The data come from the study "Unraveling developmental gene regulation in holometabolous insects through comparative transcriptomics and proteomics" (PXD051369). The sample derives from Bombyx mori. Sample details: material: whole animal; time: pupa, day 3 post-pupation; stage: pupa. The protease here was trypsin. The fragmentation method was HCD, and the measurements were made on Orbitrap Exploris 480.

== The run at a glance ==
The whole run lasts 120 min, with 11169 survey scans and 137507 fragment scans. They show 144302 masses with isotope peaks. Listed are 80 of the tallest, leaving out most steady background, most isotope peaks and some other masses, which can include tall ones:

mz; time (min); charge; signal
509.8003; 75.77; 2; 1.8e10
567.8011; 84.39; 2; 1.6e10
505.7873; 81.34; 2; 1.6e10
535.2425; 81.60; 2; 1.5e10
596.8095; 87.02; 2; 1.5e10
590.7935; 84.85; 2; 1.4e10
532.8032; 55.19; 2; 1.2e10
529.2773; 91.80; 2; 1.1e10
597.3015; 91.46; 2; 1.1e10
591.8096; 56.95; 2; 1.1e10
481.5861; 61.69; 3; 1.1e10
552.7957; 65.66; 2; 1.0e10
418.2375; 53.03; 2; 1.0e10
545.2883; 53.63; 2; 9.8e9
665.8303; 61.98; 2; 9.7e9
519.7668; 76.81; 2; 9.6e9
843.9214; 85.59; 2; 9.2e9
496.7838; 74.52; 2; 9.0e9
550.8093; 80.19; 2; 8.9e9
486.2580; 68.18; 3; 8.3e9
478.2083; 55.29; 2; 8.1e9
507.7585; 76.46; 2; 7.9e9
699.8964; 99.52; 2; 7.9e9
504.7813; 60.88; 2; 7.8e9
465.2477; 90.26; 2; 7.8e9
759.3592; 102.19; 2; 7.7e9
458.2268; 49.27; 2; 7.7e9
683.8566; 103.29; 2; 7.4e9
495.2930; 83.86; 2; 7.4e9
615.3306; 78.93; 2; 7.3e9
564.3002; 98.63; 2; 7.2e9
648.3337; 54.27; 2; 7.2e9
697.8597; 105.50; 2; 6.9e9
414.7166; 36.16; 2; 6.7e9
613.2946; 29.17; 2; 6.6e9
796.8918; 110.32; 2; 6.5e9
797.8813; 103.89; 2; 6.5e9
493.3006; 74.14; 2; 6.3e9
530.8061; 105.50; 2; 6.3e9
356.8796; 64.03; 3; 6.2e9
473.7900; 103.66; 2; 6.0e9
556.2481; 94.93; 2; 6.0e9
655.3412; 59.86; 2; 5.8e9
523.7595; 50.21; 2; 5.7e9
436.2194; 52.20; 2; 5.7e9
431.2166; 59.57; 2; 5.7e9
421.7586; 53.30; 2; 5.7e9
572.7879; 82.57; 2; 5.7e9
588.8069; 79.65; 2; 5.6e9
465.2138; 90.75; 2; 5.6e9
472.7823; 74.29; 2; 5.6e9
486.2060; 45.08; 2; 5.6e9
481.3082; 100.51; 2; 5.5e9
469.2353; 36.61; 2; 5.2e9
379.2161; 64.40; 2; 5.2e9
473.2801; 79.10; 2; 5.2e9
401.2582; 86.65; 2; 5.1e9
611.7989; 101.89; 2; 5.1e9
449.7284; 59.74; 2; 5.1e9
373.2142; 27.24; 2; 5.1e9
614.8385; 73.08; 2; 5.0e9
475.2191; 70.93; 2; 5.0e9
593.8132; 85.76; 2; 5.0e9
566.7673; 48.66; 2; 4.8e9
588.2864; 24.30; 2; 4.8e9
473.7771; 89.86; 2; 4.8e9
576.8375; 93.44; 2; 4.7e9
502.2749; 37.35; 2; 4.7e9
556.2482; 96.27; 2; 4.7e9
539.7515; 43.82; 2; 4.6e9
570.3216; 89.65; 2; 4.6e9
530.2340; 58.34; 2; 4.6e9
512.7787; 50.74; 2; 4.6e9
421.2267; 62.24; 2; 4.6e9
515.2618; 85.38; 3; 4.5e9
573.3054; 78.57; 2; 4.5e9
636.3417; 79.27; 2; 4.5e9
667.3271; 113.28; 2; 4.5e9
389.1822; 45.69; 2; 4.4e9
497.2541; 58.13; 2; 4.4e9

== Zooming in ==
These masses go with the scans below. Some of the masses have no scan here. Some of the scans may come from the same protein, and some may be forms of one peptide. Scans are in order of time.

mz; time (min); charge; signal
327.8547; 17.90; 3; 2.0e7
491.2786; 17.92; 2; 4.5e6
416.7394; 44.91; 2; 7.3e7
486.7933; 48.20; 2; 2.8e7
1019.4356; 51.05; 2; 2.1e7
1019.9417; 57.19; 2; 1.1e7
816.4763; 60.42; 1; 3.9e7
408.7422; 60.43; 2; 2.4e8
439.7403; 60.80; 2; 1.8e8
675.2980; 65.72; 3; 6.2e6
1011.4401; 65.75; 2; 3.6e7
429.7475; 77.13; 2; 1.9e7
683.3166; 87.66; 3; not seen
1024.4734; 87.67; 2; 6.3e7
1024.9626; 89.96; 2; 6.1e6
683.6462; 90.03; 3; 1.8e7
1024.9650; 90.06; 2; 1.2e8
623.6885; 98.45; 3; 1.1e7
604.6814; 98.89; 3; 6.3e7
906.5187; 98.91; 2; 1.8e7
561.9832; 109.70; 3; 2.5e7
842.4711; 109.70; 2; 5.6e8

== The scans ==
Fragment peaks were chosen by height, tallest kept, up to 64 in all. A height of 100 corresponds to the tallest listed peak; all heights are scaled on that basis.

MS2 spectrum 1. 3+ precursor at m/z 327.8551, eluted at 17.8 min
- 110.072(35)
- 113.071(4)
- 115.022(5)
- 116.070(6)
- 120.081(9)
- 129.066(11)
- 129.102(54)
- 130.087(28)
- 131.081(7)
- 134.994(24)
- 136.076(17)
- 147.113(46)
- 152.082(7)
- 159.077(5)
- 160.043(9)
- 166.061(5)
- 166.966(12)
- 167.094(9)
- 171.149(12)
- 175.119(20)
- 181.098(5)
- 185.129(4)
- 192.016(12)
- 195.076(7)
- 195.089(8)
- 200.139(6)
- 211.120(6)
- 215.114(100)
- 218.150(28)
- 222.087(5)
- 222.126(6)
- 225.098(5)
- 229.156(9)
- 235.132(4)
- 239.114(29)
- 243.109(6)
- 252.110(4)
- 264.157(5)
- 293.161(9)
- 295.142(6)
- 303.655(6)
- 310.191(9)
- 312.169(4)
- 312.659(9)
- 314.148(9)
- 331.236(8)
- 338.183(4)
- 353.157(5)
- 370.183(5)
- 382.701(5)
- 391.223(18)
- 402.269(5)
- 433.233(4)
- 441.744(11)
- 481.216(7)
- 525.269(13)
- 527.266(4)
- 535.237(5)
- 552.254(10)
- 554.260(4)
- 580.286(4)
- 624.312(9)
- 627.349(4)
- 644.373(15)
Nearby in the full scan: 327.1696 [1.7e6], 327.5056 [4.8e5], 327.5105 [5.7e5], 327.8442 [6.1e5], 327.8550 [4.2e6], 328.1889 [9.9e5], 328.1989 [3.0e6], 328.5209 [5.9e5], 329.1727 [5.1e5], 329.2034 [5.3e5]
Hits:
1) VTHNQALAK	99%
Protein: GB1/RHD3-type G domain-containing protein (101737960, A0A8R2ANI8)
Peak annotations:
ion	m/z
y(1)	147.113
y(2)	218.150
y(3)	331.236
y(4)	402.269
y(6)	644.373
y(7)++	391.223
y(8)++	441.744
b(3)	338.183
b(5)	580.286
y(1)-H2O	129.102
y(1)-NH3	130.087
y(2)-H2O	200.139
y(6)-NH3	627.349
y(8)-NH3++	433.233
a(3)	310.191
internal NQA	314.148
internal THN	353.157
internal THNQ	481.216
immonium H	110.072

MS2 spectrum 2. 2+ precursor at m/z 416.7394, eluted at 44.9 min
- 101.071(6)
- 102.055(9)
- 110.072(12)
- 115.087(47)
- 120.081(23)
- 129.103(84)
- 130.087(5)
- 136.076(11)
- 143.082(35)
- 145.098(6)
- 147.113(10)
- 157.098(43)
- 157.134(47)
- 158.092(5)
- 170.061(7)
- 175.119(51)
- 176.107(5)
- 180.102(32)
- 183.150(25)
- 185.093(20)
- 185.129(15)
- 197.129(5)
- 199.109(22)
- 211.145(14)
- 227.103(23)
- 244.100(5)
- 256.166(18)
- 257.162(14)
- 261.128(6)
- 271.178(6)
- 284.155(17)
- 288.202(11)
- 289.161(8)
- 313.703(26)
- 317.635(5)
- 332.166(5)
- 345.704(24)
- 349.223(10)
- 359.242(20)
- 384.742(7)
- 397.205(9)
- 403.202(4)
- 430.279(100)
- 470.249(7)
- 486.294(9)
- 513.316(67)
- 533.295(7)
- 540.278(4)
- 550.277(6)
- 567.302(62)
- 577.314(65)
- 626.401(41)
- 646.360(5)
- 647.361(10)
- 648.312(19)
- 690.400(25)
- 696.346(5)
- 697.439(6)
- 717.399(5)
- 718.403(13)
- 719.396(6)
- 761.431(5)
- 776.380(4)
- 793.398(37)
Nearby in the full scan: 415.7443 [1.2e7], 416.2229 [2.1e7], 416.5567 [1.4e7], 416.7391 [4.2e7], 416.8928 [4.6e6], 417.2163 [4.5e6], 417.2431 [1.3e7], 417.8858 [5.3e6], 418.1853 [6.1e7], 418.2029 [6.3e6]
Hits:
1) AALM[Oxidation]AAIR	99%
Protein: GB1/RHD3-type G domain-containing protein (101737960, A0A8R2ANI8)
Peak annotations:
ion	m/z
y(1)	175.119
y(2)	288.202
y(3)	359.242
y(4)	430.279
y(5)	577.314
y(5)++	289.161
y(6)	690.400
y(6)++	345.704
y(7)	761.431
b(2)	143.082
b(3)	256.166
b(4)	403.202
y(1)-NH3	158.092
y(2)-NH3	271.178
y(5)-CH4SO	513.316
y(5)-CH4SO++	257.162
y(6)-CH4SO	626.401
y(6)-CH4SO++	313.703
y(7)-CH4SO	697.439
a(2)	115.087
precursor-CH4SO++	384.742
internal ALM[Oxidation]	332.166
Probable second peptide in the scan: GVSPLPEPGTHR (3+, m/z 416.22): b(2) 157.098, y(4) 470.249, y(5) 567.302, y(6) 696.346, y(7) 793.398

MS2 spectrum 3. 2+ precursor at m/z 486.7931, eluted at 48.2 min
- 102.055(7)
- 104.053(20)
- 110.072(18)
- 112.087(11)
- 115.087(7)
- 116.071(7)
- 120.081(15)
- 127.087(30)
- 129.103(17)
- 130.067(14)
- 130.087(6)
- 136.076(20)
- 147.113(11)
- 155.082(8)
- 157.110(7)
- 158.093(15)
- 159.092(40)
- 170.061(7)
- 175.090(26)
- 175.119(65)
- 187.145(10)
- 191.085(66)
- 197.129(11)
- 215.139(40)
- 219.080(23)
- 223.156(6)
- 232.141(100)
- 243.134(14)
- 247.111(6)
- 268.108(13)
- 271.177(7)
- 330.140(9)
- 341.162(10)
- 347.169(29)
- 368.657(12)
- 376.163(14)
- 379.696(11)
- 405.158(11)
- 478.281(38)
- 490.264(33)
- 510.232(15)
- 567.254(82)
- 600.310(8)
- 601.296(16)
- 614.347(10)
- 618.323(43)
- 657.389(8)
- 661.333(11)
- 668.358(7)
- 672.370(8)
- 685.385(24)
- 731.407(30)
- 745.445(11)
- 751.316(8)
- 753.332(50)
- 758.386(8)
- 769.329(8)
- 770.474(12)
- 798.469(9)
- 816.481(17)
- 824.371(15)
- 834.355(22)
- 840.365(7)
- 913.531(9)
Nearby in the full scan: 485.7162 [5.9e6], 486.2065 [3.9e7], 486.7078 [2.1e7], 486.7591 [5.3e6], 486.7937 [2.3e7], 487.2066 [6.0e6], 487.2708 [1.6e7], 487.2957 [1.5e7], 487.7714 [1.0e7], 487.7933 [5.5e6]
Hits:
1) RAALMAAIR	99%
Protein: GB1/RHD3-type G domain-containing protein (101737960, A0A8R2ANI8)
Peak annotations:
ion	m/z
y(1)	175.119
y(7)	745.445
y(8)	816.481
b(6)	614.347
b(7)	685.385
b(8)	798.469
y(1)-H2O	157.110
y(1)-NH3	158.093
y(2)-NH3	271.177
b(7)-NH3	668.358
a(7)	657.389
a(8)	770.474
precursor-NH3++	478.281
immonium M	104.053
immonium R-NH3	112.087

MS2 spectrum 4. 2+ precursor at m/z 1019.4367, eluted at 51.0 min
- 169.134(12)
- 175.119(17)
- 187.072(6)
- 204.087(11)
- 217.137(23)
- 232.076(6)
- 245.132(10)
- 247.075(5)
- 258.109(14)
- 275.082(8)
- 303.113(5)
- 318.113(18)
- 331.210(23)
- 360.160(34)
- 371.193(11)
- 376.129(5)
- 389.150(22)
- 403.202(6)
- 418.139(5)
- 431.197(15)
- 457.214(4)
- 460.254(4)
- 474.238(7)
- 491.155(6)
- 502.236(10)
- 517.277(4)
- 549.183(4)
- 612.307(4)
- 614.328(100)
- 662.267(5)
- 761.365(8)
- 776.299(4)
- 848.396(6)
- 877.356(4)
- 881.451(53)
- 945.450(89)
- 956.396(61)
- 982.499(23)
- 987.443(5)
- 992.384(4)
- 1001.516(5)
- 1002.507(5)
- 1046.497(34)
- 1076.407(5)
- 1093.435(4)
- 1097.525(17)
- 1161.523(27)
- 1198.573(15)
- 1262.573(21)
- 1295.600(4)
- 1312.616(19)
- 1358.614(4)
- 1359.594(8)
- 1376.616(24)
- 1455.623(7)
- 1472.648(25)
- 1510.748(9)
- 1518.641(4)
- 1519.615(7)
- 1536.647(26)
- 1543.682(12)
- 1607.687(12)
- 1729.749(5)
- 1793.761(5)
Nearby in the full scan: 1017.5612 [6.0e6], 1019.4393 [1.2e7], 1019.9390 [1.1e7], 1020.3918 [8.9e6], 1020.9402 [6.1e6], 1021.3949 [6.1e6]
Hits:
1) IMDAAC[Carbamidomethyl]NTDTPSM[Oxidation]PGEGVR	99%
Protein: GB1/RHD3-type G domain-containing protein (101737960, A0A8R2ANI8)
Peak annotations:
ion	m/z
y(1)	175.119
y(3)	331.210
y(4)	460.254
y(5)	517.277
y(6)	614.328
y(7)	761.365
y(8)	848.396
y(9)	945.450
y(10)	1046.497
y(11)	1161.523
y(12)	1262.573
y(13)	1376.616
y(14)	1536.647
y(15)	1607.687
y(17)	1793.761
b(2)	245.132
b(3)	360.160
b(4)	431.197
b(5)	502.236
b(6)	662.267
b(8)	877.356
b(9)	992.384
b(10)	1093.435
y(9)-CH4SO	881.451
y(10)-CH4SO	982.499
y(11)-CH4SO	1097.525
y(12)-CH4SO	1198.573
y(13)-CH4SO	1312.616
y(13)-H2O	1358.614
y(13)-NH3	1359.594
y(14)-CH4SO	1472.648
y(14)-H2O	1518.641
y(14)-NH3	1519.615
y(15)-CH4SO	1543.682
y(17)-CH4SO	1729.749
b(10)-NH3	1076.407
a(2)	217.137
a(4)	403.202
a(5)	474.238
precursor-CH4SO++	987.443
internal DA	187.072
internal AC[Carbamidomethyl]	232.076
internal MD	247.075
internal DAA	258.109
internal C[Carbamidomethyl]N	275.082
internal AAC[Carbamidomethyl]	303.113
internal MDA	318.113
internal C[Carbamidomethyl]NT	376.129
internal MDAA	389.150
internal DAAC[Carbamidomethyl]	418.139
internal C[Carbamidomethyl]NTD	491.155

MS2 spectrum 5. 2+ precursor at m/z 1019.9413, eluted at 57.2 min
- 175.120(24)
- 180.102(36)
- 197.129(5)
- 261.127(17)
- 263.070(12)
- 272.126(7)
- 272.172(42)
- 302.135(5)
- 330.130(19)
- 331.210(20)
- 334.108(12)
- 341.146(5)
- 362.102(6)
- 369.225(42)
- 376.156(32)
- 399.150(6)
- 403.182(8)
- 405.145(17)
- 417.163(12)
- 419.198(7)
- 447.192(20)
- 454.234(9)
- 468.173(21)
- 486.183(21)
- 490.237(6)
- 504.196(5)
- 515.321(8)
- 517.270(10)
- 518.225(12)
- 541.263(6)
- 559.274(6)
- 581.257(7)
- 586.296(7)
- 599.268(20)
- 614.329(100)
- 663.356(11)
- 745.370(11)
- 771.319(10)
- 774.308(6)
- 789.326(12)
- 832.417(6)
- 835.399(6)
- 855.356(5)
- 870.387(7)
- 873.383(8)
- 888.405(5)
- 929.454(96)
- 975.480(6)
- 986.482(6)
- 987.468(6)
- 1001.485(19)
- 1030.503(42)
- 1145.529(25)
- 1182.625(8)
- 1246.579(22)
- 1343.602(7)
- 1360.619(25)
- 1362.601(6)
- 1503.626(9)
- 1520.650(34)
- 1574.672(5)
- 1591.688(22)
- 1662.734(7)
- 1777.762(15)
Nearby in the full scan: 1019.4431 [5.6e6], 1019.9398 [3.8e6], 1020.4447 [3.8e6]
Hits:
1) IM[Oxidation]DAAC[Carbamidomethyl]NTDTPSMPGEGVR selected as M+1	99%
Protein: GB1/RHD3-type G domain-containing protein (101737960, A0A8R2ANI8)
Peak annotations:
ion	m/z
y(1)	175.120
y(3)	331.210
y(5)	517.270
y(6)	614.329
y(7)	745.370
y(9)	929.454
y(10)	1030.503
y(11)	1145.529
y(12)	1246.579
y(13)	1360.619
y(14)	1520.650
y(15)	1591.688
y(16)	1662.734
y(17)	1777.762
b(2)	261.127
b(3)	376.156
b(4)	447.192
b(5)	518.225
y(13)-NH3	1343.602
y(14)-NH3	1503.626
y(15)-NH3	1574.672
b(2)-CH4SO	197.129
b(5)-CH4SO	454.234
a(4)	419.198
a(5)	490.237
internal M[Oxidation]D	263.070
internal M[Oxidation]DA	334.108
internal PGEG	341.146
internal M[Oxidation]DAA	405.145

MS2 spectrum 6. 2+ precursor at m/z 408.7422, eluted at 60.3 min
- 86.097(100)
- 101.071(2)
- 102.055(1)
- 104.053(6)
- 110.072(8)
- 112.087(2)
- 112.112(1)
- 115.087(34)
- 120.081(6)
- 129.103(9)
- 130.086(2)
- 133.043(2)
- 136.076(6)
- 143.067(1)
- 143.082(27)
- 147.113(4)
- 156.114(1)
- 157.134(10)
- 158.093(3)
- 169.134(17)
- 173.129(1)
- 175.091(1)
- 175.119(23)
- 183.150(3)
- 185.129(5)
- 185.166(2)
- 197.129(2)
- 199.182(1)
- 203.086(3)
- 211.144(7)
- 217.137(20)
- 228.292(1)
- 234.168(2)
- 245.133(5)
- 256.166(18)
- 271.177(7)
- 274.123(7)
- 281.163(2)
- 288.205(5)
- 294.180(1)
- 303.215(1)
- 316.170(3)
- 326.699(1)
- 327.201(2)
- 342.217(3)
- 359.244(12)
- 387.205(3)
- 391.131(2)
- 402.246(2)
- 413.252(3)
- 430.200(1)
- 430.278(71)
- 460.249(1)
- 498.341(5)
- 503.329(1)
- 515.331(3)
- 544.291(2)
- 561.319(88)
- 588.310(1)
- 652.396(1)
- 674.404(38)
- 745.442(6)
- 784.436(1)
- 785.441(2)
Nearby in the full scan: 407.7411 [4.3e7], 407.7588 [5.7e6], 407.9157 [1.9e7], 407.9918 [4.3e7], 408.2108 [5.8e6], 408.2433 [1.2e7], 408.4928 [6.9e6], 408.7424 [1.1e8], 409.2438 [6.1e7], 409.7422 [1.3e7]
Against scan 2, this peptide measures about 15.99 Da lighter. Recurring here: that scan's b(2), b(3), y(1), y(2), y(3) and y(4). Shifted by that mass, divided by the ion's charge: that scan's b(4) to 387.205, y(5) to 561.319, y(5)++ to 281.163, y(6) to 674.404, y(7) to 745.442.
Hits:
1) AALMAAIR	99%
Protein: GB1/RHD3-type G domain-containing protein (101737960, A0A8R2ANI8)
Peak annotations:
ion	m/z
y(1)	175.119
y(2)	288.205
y(3)	359.244
y(4)	430.278
y(5)	561.319
y(5)++	281.163
y(6)	674.404
y(7)	745.442
b(2)	143.082
b(3)	256.166
b(4)	387.205
y(1)-NH3	158.093
y(2)-NH3	271.177
y(3)-NH3	342.217
y(4)-NH3	413.252
y(5)-NH3	544.291
a(2)	115.087
internal AL-CO	157.134
internal MA-CO	175.091
internal AL	185.129
internal MA	203.086
internal LM-CO	217.137
internal LM	245.133
internal MAA	274.123
internal ALM	316.170
immonium L/I	86.097
immonium M	104.053
immonium R-NH3	112.087

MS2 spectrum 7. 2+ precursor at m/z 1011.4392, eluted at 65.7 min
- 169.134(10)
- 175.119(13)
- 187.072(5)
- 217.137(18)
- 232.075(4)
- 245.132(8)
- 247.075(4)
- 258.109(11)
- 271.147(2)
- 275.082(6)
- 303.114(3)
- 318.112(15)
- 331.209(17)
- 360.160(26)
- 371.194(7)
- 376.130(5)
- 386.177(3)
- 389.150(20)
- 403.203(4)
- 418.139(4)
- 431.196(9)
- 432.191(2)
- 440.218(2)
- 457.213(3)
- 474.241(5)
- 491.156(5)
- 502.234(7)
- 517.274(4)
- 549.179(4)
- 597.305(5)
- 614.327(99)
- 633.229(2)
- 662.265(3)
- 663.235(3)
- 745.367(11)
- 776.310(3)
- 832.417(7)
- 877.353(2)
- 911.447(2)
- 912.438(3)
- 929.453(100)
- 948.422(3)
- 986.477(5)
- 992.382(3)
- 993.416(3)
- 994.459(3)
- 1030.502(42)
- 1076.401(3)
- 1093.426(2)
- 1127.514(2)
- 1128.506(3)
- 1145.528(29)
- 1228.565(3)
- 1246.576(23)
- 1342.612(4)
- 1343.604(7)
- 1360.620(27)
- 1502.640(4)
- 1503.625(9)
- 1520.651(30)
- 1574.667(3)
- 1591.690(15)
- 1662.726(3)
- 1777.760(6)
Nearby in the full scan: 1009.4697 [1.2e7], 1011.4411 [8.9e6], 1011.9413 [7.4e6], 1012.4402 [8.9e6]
Relative to scan 4, this peptide measures about 15.99 Da lighter. The peaks in common include that scan's b(6), b(8), b(9), b(10), y(1), y(3), y(5) and y(6). Shifted by that mass: that scan's y(7) to 745.367, y(9) to 929.453, y(10) to 1030.502, y(11) to 1145.528, y(12) to 1246.576.
Hits:
1) IMDAAC[Carbamidomethyl]NTDTPSMPGEGVR	99%
Protein: GB1/RHD3-type G domain-containing protein (101737960, A0A8R2ANI8)
Peak annotations:
ion	m/z
y(1)	175.119
y(3)	331.209
y(5)	517.274
y(6)	614.327
y(7)	745.367
y(9)	929.453
y(10)	1030.502
y(11)	1145.528
y(12)	1246.576
y(13)	1360.620
y(14)	1520.651
y(15)	1591.690
y(16)	1662.726
y(17)	1777.760
b(2)	245.132
b(3)	360.160
b(4)	431.196
b(5)	502.234
b(6)	662.265
b(7)	776.310
b(8)	877.353
b(9)	992.382
b(10)	1093.426
y(6)-NH3	597.305
y(9)-H2O	911.447
y(11)-H2O	1127.514
y(11)-NH3	1128.506
y(12)-H2O	1228.565
y(13)-H2O	1342.612
y(13)-NH3	1343.604
y(14)-H2O	1502.640
y(14)-NH3	1503.625
y(15)-NH3	1574.667
b(10)-NH3	1076.401
a(2)	217.137
a(4)	403.203
a(5)	474.241
internal DA	187.072
internal AC[Carbamidomethyl]	232.075
internal MD	247.075
internal DAA	258.109
internal C[Carbamidomethyl]N	275.082
internal AAC[Carbamidomethyl]	303.114
internal MDA	318.112
internal C[Carbamidomethyl]NT	376.130
internal MDAA	389.150
internal DAAC[Carbamidomethyl]	418.139
internal PGEGV	440.218
internal C[Carbamidomethyl]NTD	491.156

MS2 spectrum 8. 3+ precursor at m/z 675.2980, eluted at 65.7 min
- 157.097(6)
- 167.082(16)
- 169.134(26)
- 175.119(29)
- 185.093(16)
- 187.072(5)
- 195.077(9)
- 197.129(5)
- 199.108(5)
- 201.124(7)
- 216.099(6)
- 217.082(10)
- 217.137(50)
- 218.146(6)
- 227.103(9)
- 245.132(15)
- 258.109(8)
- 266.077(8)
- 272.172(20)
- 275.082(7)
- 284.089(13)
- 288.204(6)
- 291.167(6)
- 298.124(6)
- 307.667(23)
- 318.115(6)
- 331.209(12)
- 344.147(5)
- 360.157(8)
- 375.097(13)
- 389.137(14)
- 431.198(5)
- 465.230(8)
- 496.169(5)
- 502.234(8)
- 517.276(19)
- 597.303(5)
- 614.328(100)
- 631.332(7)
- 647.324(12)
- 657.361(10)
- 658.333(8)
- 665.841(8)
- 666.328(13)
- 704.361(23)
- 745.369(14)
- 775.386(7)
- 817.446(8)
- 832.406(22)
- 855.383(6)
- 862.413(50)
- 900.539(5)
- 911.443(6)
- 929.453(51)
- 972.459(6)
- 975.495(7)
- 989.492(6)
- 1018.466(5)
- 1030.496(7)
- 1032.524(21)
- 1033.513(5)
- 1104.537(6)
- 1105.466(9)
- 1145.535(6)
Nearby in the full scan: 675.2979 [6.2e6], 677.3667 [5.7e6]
Hits:
1) IMDAAC[Carbamidomethyl]NTDTPSMPGEGVR selected as M+2	98%
Protein: GB1/RHD3-type G domain-containing protein (101737960, A0A8R2ANI8)
Peak annotations:
ion	m/z
y(1)	175.119
y(3)	331.209
y(5)	517.276
y(6)	614.328
y(6)++	307.667
y(7)	745.369
y(8)	832.406
y(9)	929.453
y(9)++	465.230
y(10)	1030.496
y(11)	1145.535
b(2)	245.132
b(3)	360.157
b(4)	431.198
b(5)	502.234
y(6)-NH3	597.303
y(9)-H2O	911.443
a(2)	217.137
internal GV	157.097
internal PS-H2O	167.082
internal PS	185.093
internal DA	187.072
internal TP	199.108
internal NT	216.099
internal TD	217.082
internal DAA	258.109
internal C[Carbamidomethyl]N	275.082
internal MDA	318.115

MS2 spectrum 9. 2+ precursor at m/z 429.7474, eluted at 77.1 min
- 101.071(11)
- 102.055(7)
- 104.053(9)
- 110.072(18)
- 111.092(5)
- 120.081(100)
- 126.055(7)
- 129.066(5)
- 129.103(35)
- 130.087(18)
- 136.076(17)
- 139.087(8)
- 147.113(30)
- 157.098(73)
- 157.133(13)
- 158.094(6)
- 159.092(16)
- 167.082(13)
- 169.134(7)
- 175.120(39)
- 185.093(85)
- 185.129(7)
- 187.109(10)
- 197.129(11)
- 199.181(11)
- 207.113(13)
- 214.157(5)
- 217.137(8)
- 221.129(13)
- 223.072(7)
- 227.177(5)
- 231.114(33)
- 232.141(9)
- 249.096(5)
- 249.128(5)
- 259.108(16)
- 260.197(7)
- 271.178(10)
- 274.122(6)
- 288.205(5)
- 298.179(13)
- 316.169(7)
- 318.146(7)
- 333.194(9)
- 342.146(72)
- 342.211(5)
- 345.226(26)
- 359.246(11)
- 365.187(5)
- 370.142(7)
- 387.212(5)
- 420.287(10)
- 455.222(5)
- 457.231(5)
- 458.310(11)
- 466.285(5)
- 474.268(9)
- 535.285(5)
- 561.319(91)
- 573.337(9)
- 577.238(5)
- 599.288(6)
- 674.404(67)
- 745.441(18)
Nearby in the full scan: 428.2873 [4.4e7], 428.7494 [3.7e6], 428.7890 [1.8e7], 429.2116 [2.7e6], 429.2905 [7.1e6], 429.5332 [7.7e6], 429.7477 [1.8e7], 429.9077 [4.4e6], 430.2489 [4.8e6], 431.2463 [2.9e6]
Compared with scan 6, this peptide measures about 42.01 Da heavier. The peaks in common include scan 6's y(1), y(2), y(5), y(6) and y(7). Moved by the same mass: scan 6's b(2) to 185.093, b(3) to 298.179.
Hits:
1) [Acetyl]-AALMAAIR	85%
2) none of these	15%
Protein: GB1/RHD3-type G domain-containing protein (101737960, A0A8R2ANI8)
Peak annotations:
ion	m/z
y(1)	175.120
y(2)	288.205
y(5)	561.319
y(6)	674.404
y(7)	745.441
b(2)	185.093
b(3)	298.179
y(1)-NH3	158.094
y(2)-NH3	271.178
y(3)-NH3	342.211
b(2)-H2O	167.082
a(2)	157.098
internal MAA	274.122
internal ALM	316.169
immonium M	104.053

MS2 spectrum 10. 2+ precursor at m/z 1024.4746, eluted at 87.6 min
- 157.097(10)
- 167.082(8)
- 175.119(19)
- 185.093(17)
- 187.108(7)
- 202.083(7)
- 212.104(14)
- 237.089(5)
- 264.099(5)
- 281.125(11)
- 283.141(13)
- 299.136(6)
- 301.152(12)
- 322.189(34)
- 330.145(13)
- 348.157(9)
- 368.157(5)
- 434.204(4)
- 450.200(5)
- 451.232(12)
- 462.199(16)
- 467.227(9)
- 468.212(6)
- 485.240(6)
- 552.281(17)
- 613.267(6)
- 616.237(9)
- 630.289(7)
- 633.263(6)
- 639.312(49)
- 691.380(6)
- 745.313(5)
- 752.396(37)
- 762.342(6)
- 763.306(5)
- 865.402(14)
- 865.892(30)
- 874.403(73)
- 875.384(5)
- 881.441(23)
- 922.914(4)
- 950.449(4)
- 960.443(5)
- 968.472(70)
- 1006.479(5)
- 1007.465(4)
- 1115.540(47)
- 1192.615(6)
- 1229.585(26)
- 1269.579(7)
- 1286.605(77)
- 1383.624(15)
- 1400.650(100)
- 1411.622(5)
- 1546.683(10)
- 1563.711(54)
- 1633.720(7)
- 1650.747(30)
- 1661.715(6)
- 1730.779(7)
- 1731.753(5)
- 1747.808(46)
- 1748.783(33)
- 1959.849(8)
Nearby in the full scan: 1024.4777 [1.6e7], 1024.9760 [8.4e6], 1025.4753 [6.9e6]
Hits:
1) VSNPSYNGNFSELSTEFR	99%
Protein: GB1/RHD3-type G domain-containing protein (101737960, A0A8R2ANI8)
Peak annotations:
ion	m/z
y(1)	175.119
y(2)	322.189
y(3)	451.232
y(4)	552.281
y(5)	639.312
y(6)	752.396
y(7)	881.441
y(8)	968.472
y(9)	1115.540
y(10)	1229.585
y(11)	1286.605
y(12)	1400.650
y(13)	1563.711
y(14)	1650.747
y(15)	1747.808
y(15)++	874.403
b(2)	187.108
b(3)	301.152
b(5)	485.240
b(7)	762.342
y(3)-NH3	434.204
y(11)-NH3	1269.579
y(12)-NH3	1383.624
y(13)-NH3	1546.683
y(14)-NH3	1633.720
y(15)-NH3	1730.779
y(15)-H2O++	865.402
y(15)-NH3++	865.892
y(16)-NH3++	922.914
b(3)-H2O	283.141
b(5)-H2O	467.227
b(5)-NH3	468.212
b(6)-H2O	630.289
b(7)-NH3	745.313
internal PS-CO	157.097
internal PS-H2O	167.082
internal PS	185.093
internal SN	202.083
internal NP	212.104
internal SNP-H2O	281.125
internal SNP	299.136
internal PSY-H2O	330.145
internal PSY	348.157
internal NPSY	462.199
internal PSYNGN	633.263

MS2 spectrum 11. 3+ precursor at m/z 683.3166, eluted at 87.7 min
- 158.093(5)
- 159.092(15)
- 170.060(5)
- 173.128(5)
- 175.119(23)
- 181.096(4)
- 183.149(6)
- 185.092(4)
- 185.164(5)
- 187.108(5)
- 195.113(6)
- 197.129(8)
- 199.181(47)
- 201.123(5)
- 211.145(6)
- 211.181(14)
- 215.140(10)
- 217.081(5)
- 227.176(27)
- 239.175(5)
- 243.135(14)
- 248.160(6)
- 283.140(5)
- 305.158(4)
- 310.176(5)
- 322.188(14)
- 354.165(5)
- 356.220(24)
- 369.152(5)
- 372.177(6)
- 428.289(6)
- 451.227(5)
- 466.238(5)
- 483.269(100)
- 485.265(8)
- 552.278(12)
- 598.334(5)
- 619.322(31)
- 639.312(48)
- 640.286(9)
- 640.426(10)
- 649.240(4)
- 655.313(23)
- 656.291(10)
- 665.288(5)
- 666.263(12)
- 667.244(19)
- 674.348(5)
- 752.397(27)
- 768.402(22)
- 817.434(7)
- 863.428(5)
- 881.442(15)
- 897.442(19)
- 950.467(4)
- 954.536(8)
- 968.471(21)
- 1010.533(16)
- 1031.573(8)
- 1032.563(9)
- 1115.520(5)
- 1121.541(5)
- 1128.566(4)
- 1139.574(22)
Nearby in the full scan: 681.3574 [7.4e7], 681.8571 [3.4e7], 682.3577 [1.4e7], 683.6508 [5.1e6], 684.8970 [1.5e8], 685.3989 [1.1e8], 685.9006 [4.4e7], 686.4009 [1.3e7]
The same neutral mass as scan 10, at another charge and at about the same time. The peaks in common include scan 10's y(1), y(2), y(3), y(4), y(5), y(6), y(7) and y(8).
Hits:
1) VSNPSYNGNFSELSTEFR	99%
Protein: GB1/RHD3-type G domain-containing protein (101737960, A0A8R2ANI8)
Peak annotations:
ion	m/z
y(1)	175.119
y(2)	322.188
y(3)	451.227
y(4)	552.278
y(5)	639.312
y(6)	752.397
y(7)	881.442
y(8)	968.471
b(2)	187.108
y(1)-NH3	158.093
y(2)-NH3	305.158
y(7)-H2O	863.428
y(8)-H2O	950.467
b(3)-H2O	283.140

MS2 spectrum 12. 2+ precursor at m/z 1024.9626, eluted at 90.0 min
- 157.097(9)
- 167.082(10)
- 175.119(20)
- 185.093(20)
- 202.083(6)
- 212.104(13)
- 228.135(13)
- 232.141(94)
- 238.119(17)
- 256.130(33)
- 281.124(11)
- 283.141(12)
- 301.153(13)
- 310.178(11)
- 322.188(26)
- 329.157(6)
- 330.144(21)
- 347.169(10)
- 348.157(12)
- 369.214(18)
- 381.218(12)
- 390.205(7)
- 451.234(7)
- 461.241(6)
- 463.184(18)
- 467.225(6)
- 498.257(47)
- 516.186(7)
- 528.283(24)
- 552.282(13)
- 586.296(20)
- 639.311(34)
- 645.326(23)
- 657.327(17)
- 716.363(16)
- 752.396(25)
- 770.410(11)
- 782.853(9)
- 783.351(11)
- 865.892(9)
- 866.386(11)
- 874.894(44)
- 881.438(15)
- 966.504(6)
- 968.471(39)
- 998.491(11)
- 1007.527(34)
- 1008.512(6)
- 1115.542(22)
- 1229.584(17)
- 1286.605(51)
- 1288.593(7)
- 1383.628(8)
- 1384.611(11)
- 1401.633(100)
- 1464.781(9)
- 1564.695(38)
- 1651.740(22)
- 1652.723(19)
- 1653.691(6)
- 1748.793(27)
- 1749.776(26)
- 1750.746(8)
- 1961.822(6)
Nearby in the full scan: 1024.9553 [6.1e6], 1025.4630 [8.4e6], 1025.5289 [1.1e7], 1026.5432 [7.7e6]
Against scan 10, this peptide measures about 0.98 Da heavier. Recurring here: scan 10's y(4), y(5), y(6), y(7), y(8), y(9), y(10) and y(11). Moved by the same mass, divided by the ion's charge: that scan's y(12) to 1401.633, y(13) to 1564.695, y(14) to 1651.740, y(15) to 1748.793, y(15)++ to 874.894.
Hits:
1) VSNPSYN[Deamidated]GNFSELSTEFR	99%
Protein: GB1/RHD3-type G domain-containing protein (101737960, A0A8R2ANI8)
Peak annotations:
ion	m/z
y(1)	175.119
y(2)	322.188
y(3)	451.234
y(4)	552.282
y(5)	639.311
y(6)	752.396
y(7)	881.438
y(8)	968.471
y(9)	1115.542
y(10)	1229.584
y(11)	1286.605
y(12)	1401.633
y(13)	1564.695
y(13)++	782.853
y(14)	1651.740
y(15)	1748.793
y(15)++	874.894
b(3)	301.153
y(12)-H2O	1383.628
y(12)-NH3	1384.611
y(15)-H2O++	865.892
y(15)-NH3++	866.386
b(3)-H2O	283.141
b(5)-H2O	467.225
internal PS-CO	157.097
internal PS-H2O	167.082
internal PS	185.093
internal SN	202.083
internal NP	212.104
internal PSY-H2O	330.144
internal PSY	348.157
internal PSYN[Deamidated]	463.184
y(13)++ iso1	783.351

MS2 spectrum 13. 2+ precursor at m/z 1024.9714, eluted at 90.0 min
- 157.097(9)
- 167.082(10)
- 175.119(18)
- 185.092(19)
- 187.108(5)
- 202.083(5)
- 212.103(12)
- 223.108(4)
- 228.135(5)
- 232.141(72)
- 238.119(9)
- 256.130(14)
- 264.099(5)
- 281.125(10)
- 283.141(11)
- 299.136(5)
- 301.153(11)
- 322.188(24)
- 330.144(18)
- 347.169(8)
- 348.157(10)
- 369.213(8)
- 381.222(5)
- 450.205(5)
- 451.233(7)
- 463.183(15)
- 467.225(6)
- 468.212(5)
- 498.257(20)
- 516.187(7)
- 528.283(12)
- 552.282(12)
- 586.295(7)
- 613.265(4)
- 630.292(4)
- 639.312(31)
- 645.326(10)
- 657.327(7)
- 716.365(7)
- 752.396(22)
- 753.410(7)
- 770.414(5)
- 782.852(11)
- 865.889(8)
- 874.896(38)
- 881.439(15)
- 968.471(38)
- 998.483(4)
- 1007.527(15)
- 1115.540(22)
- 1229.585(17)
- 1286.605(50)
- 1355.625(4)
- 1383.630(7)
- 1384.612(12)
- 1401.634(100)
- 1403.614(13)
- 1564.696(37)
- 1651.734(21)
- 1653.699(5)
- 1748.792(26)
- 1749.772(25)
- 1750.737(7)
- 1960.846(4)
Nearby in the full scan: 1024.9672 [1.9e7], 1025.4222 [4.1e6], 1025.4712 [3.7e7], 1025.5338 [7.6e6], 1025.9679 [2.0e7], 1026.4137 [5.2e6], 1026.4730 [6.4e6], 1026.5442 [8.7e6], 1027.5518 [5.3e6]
The same precursor as scan 12 and at about the same time. The peaks in common include scan 12's y(10), y(11), y(12), y(13), y(13)++, y(14), y(15) and y(15)++.
Hits:
1) VSNPSYN[Deamidated]GNFSELSTEFR	90%
Protein: GB1/RHD3-type G domain-containing protein (101737960, A0A8R2ANI8)
Peak annotations:
ion	m/z
y(1)	175.119
y(2)	322.188
y(3)	451.233
y(4)	552.282
y(5)	639.312
y(6)	752.396
y(7)	881.439
y(8)	968.471
y(9)	1115.540
y(10)	1229.585
y(11)	1286.605
y(12)	1401.634
y(13)	1564.696
y(13)++	782.852
y(14)	1651.734
y(15)	1748.792
y(15)++	874.896
b(2)	187.108
b(3)	301.153
y(12)-H2O	1383.630
y(12)-NH3	1384.612
y(15)-H2O++	865.889
b(3)-H2O	283.141
b(5)-H2O	467.225
b(5)-NH3	468.212
b(6)-H2O	630.292
internal PS-CO	157.097
internal PS-H2O	167.082
internal PS	185.092
internal SN	202.083
internal NP	212.103
internal SNP-H2O	281.125
internal SNP	299.136
internal PSY-H2O	330.144
internal PSY	348.157
internal PSYN[Deamidated]	463.183

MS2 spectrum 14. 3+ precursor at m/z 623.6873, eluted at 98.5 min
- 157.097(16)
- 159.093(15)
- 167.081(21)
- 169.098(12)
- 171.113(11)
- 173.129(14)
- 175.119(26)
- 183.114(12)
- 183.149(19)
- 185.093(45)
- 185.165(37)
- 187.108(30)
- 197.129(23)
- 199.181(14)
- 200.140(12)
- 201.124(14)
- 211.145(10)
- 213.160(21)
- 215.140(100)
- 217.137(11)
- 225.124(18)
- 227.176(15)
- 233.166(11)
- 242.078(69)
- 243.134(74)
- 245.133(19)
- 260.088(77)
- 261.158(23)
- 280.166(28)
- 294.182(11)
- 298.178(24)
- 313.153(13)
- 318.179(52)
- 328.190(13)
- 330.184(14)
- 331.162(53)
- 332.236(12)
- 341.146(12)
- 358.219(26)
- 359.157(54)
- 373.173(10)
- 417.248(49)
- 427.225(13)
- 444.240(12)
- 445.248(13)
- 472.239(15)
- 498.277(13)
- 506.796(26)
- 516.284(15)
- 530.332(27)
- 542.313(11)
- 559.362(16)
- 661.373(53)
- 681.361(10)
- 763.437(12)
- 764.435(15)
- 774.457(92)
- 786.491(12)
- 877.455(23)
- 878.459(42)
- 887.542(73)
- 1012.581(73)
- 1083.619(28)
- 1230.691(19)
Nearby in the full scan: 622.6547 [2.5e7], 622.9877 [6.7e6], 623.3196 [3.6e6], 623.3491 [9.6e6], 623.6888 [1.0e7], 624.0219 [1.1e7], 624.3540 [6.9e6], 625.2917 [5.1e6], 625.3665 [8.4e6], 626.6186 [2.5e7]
Hits:
1) ELVPSIFAPENLNIKK[Carbamidomethyl]	35%
2) ELVPSIFAPENLNIK[Carbamidomethyl]K	5%
3) none of these	60%
The site of the modification is ambiguous.
Protein: GB1/RHD3-type G domain-containing protein (101737960, A0A8R2ANI8), if the peptide is right
Peak annotations (best match):
ion	m/z
y(2)	332.236
y(4)	559.362
y(6)	786.491
y(8)	1012.581
y(8)++	506.796
y(9)	1083.619
y(9)++	542.313
y(10)	1230.691
y(13)++	764.435
b(2)	243.134
y(1)-NH3	187.108
y(8)-NH3++	498.277
b(2)-H2O	225.124
a(2)	215.140
internal PSI-H2O	280.166
internal PSI	298.178
internal PEN	341.146
internal PSIF	445.248
internal PSIFA	516.284
internal PENLNI	681.361

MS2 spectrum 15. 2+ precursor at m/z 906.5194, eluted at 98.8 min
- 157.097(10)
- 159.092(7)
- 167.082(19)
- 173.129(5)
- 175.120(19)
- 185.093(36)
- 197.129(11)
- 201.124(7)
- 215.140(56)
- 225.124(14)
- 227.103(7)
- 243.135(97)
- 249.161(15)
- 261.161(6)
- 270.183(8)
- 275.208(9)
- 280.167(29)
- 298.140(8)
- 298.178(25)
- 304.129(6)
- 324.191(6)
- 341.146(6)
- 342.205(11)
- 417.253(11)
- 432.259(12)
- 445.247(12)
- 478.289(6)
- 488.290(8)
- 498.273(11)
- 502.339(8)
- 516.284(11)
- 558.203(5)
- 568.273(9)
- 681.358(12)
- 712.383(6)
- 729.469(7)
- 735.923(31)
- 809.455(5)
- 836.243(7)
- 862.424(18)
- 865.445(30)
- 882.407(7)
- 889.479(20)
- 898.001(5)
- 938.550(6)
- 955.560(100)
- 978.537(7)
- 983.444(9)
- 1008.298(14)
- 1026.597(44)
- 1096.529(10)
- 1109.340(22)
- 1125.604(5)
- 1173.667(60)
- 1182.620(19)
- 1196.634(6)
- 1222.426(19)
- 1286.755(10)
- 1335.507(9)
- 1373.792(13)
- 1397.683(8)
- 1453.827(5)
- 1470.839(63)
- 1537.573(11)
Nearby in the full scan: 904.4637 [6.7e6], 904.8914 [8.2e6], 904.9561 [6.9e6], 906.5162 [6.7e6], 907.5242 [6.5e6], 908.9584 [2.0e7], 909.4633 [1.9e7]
Hits:
1) ELVPSIFAPENLNIKK	99%
Protein: GB1/RHD3-type G domain-containing protein (101737960, A0A8R2ANI8)
Peak annotations:
ion	m/z
y(2)	275.208
y(4)	502.339
y(6)	729.469
y(8)	955.560
y(8)++	478.289
y(9)	1026.597
y(10)	1173.667
y(11)	1286.755
y(12)	1373.792
y(13)	1470.839
y(13)++	735.923
b(2)	243.135
b(3)	342.205
y(8)-NH3	938.550
y(13)-NH3	1453.827
b(2)-H2O	225.124
b(3)-H2O	324.191
a(2)	215.140
precursor-NH3++	898.001
internal PS-CO	157.097
internal PS-H2O	167.082
internal SI-CO	173.129
internal PS	185.093
internal VP	197.129
internal SI	201.124
internal PE	227.103
internal IF	261.161
internal PSI-H2O	280.167
internal APE	298.140
internal PSI	298.178
internal PEN	341.146
internal PSIF	445.247
internal PSIFA	516.284
internal PENLN	568.273
internal PENLNI	681.358

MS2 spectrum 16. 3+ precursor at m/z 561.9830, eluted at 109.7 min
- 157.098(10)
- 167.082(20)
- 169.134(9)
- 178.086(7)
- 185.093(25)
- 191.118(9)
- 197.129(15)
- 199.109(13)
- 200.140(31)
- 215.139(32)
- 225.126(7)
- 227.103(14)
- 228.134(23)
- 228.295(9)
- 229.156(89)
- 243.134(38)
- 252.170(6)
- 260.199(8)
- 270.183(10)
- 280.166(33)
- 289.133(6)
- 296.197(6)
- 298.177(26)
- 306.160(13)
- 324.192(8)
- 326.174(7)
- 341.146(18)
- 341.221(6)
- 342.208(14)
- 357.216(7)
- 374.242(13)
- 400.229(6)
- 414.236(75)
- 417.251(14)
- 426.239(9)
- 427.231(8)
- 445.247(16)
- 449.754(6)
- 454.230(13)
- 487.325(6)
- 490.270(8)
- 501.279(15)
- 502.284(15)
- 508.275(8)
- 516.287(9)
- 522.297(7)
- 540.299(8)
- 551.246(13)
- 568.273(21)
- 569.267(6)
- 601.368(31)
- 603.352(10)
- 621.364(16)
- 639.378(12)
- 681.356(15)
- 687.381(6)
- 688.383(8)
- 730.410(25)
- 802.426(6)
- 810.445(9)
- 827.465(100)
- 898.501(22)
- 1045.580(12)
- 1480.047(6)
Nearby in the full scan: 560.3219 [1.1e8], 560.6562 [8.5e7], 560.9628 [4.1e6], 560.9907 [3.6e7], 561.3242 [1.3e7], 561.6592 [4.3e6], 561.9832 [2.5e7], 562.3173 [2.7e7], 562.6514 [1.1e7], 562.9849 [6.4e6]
Against scan 15, this peptide measures about 128.10 Da lighter. Recurring here: scan 15's b(2) and b(3). Shifted by that mass, divided by the ion's charge: scan 15's y(4) to 374.242 (y(3) here), y(6) to 601.368 (y(5) here), y(8) to 827.465 (y(7) here), y(8)++ to 414.236 (y(7)++ here), y(9) to 898.501 (y(8) here).
Hits:
1) ELVPSIFAPENLNIK	99%
Protein: GB1/RHD3-type G domain-containing protein (101737960, A0A8R2ANI8)
Peak annotations:
ion	m/z
y(2)	260.199
y(3)	374.242
y(4)	487.325
y(5)	601.368
y(6)	730.410
y(7)	827.465
y(7)++	414.236
y(8)	898.501
y(8)++	449.754
y(9)	1045.580
b(2)	243.134
b(3)	342.208
b(6)	639.378
y(3)-NH3	357.216
y(7)-NH3	810.445
b(2)-H2O	225.126
b(3)-H2O	324.192
b(5)-H2O	508.275
b(6)-H2O	621.364
a(2)	215.139
internal PS-CO	157.098
internal PS-H2O	167.082
internal VP-CO	169.134
internal PS	185.093
internal VP	197.129
internal PE-CO	199.109
internal NL-CO	200.140
internal PE	227.103
internal NL	228.134
internal PSI-H2O	280.166
internal PSI	298.177
internal PEN	341.146
internal LNI	341.221
internal PSIF	445.247
internal PENL	454.230
internal PSIFA	516.287
internal PENLN	568.273
internal PENLNI	681.356

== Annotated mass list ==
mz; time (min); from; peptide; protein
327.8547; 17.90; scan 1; VTHNQALAK; GB1/RHD3-type G domain-containing protein (A0A8R2ANI8)
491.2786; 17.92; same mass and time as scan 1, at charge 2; VTHNQALAK; GB1/RHD3-type G domain-containing protein (A0A8R2ANI8)
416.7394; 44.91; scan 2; AALM[Oxidation]AAIR; GB1/RHD3-type G domain-containing protein (A0A8R2ANI8)
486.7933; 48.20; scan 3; RAALMAAIR; GB1/RHD3-type G domain-containing protein (A0A8R2ANI8)
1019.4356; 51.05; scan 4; IMDAAC[Carbamidomethyl]NTDTPSM[Oxidation]PGEGVR; GB1/RHD3-type G domain-containing protein (A0A8R2ANI8)
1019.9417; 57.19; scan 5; IM[Oxidation]DAAC[Carbamidomethyl]NTDTPSMPGEGVR selected as M+1; GB1/RHD3-type G domain-containing protein (A0A8R2ANI8)
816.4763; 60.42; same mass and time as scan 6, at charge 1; AALMAAIR; GB1/RHD3-type G domain-containing protein (A0A8R2ANI8)
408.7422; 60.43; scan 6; AALMAAIR; GB1/RHD3-type G domain-containing protein (A0A8R2ANI8)
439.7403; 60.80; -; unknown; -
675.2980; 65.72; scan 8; IMDAAC[Carbamidomethyl]NTDTPSMPGEGVR selected as M+2; GB1/RHD3-type G domain-containing protein (A0A8R2ANI8)
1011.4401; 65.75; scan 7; IMDAAC[Carbamidomethyl]NTDTPSMPGEGVR; GB1/RHD3-type G domain-containing protein (A0A8R2ANI8)
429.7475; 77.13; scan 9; [Acetyl]-AALMAAIR; GB1/RHD3-type G domain-containing protein (A0A8R2ANI8)
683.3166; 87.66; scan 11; VSNPSYNGNFSELSTEFR; GB1/RHD3-type G domain-containing protein (A0A8R2ANI8)
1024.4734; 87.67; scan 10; VSNPSYNGNFSELSTEFR; GB1/RHD3-type G domain-containing protein (A0A8R2ANI8)
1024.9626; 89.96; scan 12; VSNPSYN[Deamidated]GNFSELSTEFR; GB1/RHD3-type G domain-containing protein (A0A8R2ANI8)
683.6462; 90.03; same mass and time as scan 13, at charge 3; VSNPSYN[Deamidated]GNFSELSTEFR; GB1/RHD3-type G domain-containing protein (A0A8R2ANI8)
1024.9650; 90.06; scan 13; VSNPSYN[Deamidated]GNFSELSTEFR; GB1/RHD3-type G domain-containing protein (A0A8R2ANI8)
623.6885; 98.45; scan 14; ELVPSIFAPENLNIKK[Carbamidomethyl] (only a guess); GB1/RHD3-type G domain-containing protein (A0A8R2ANI8), if the peptide is right
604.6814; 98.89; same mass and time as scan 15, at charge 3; ELVPSIFAPENLNIKK; GB1/RHD3-type G domain-containing protein (A0A8R2ANI8)
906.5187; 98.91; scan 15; ELVPSIFAPENLNIKK; GB1/RHD3-type G domain-containing protein (A0A8R2ANI8)
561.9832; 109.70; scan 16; ELVPSIFAPENLNIK; GB1/RHD3-type G domain-containing protein (A0A8R2ANI8)
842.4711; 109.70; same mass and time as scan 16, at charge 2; ELVPSIFAPENLNIK; GB1/RHD3-type G domain-containing protein (A0A8R2ANI8)

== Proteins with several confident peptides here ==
- Scans 1, 2, 3, 4, 5, 6, 7, 8, 9, 10, 11, 12, 13, 15 and 16: 7 peptides of GB1/RHD3-type G domain-containing protein (101737960, A0A8R2ANI8). These scans cover residues 253-270, 275-290, 329-337 and 346-373 of its 745 residues. Scan 14 may belong here too.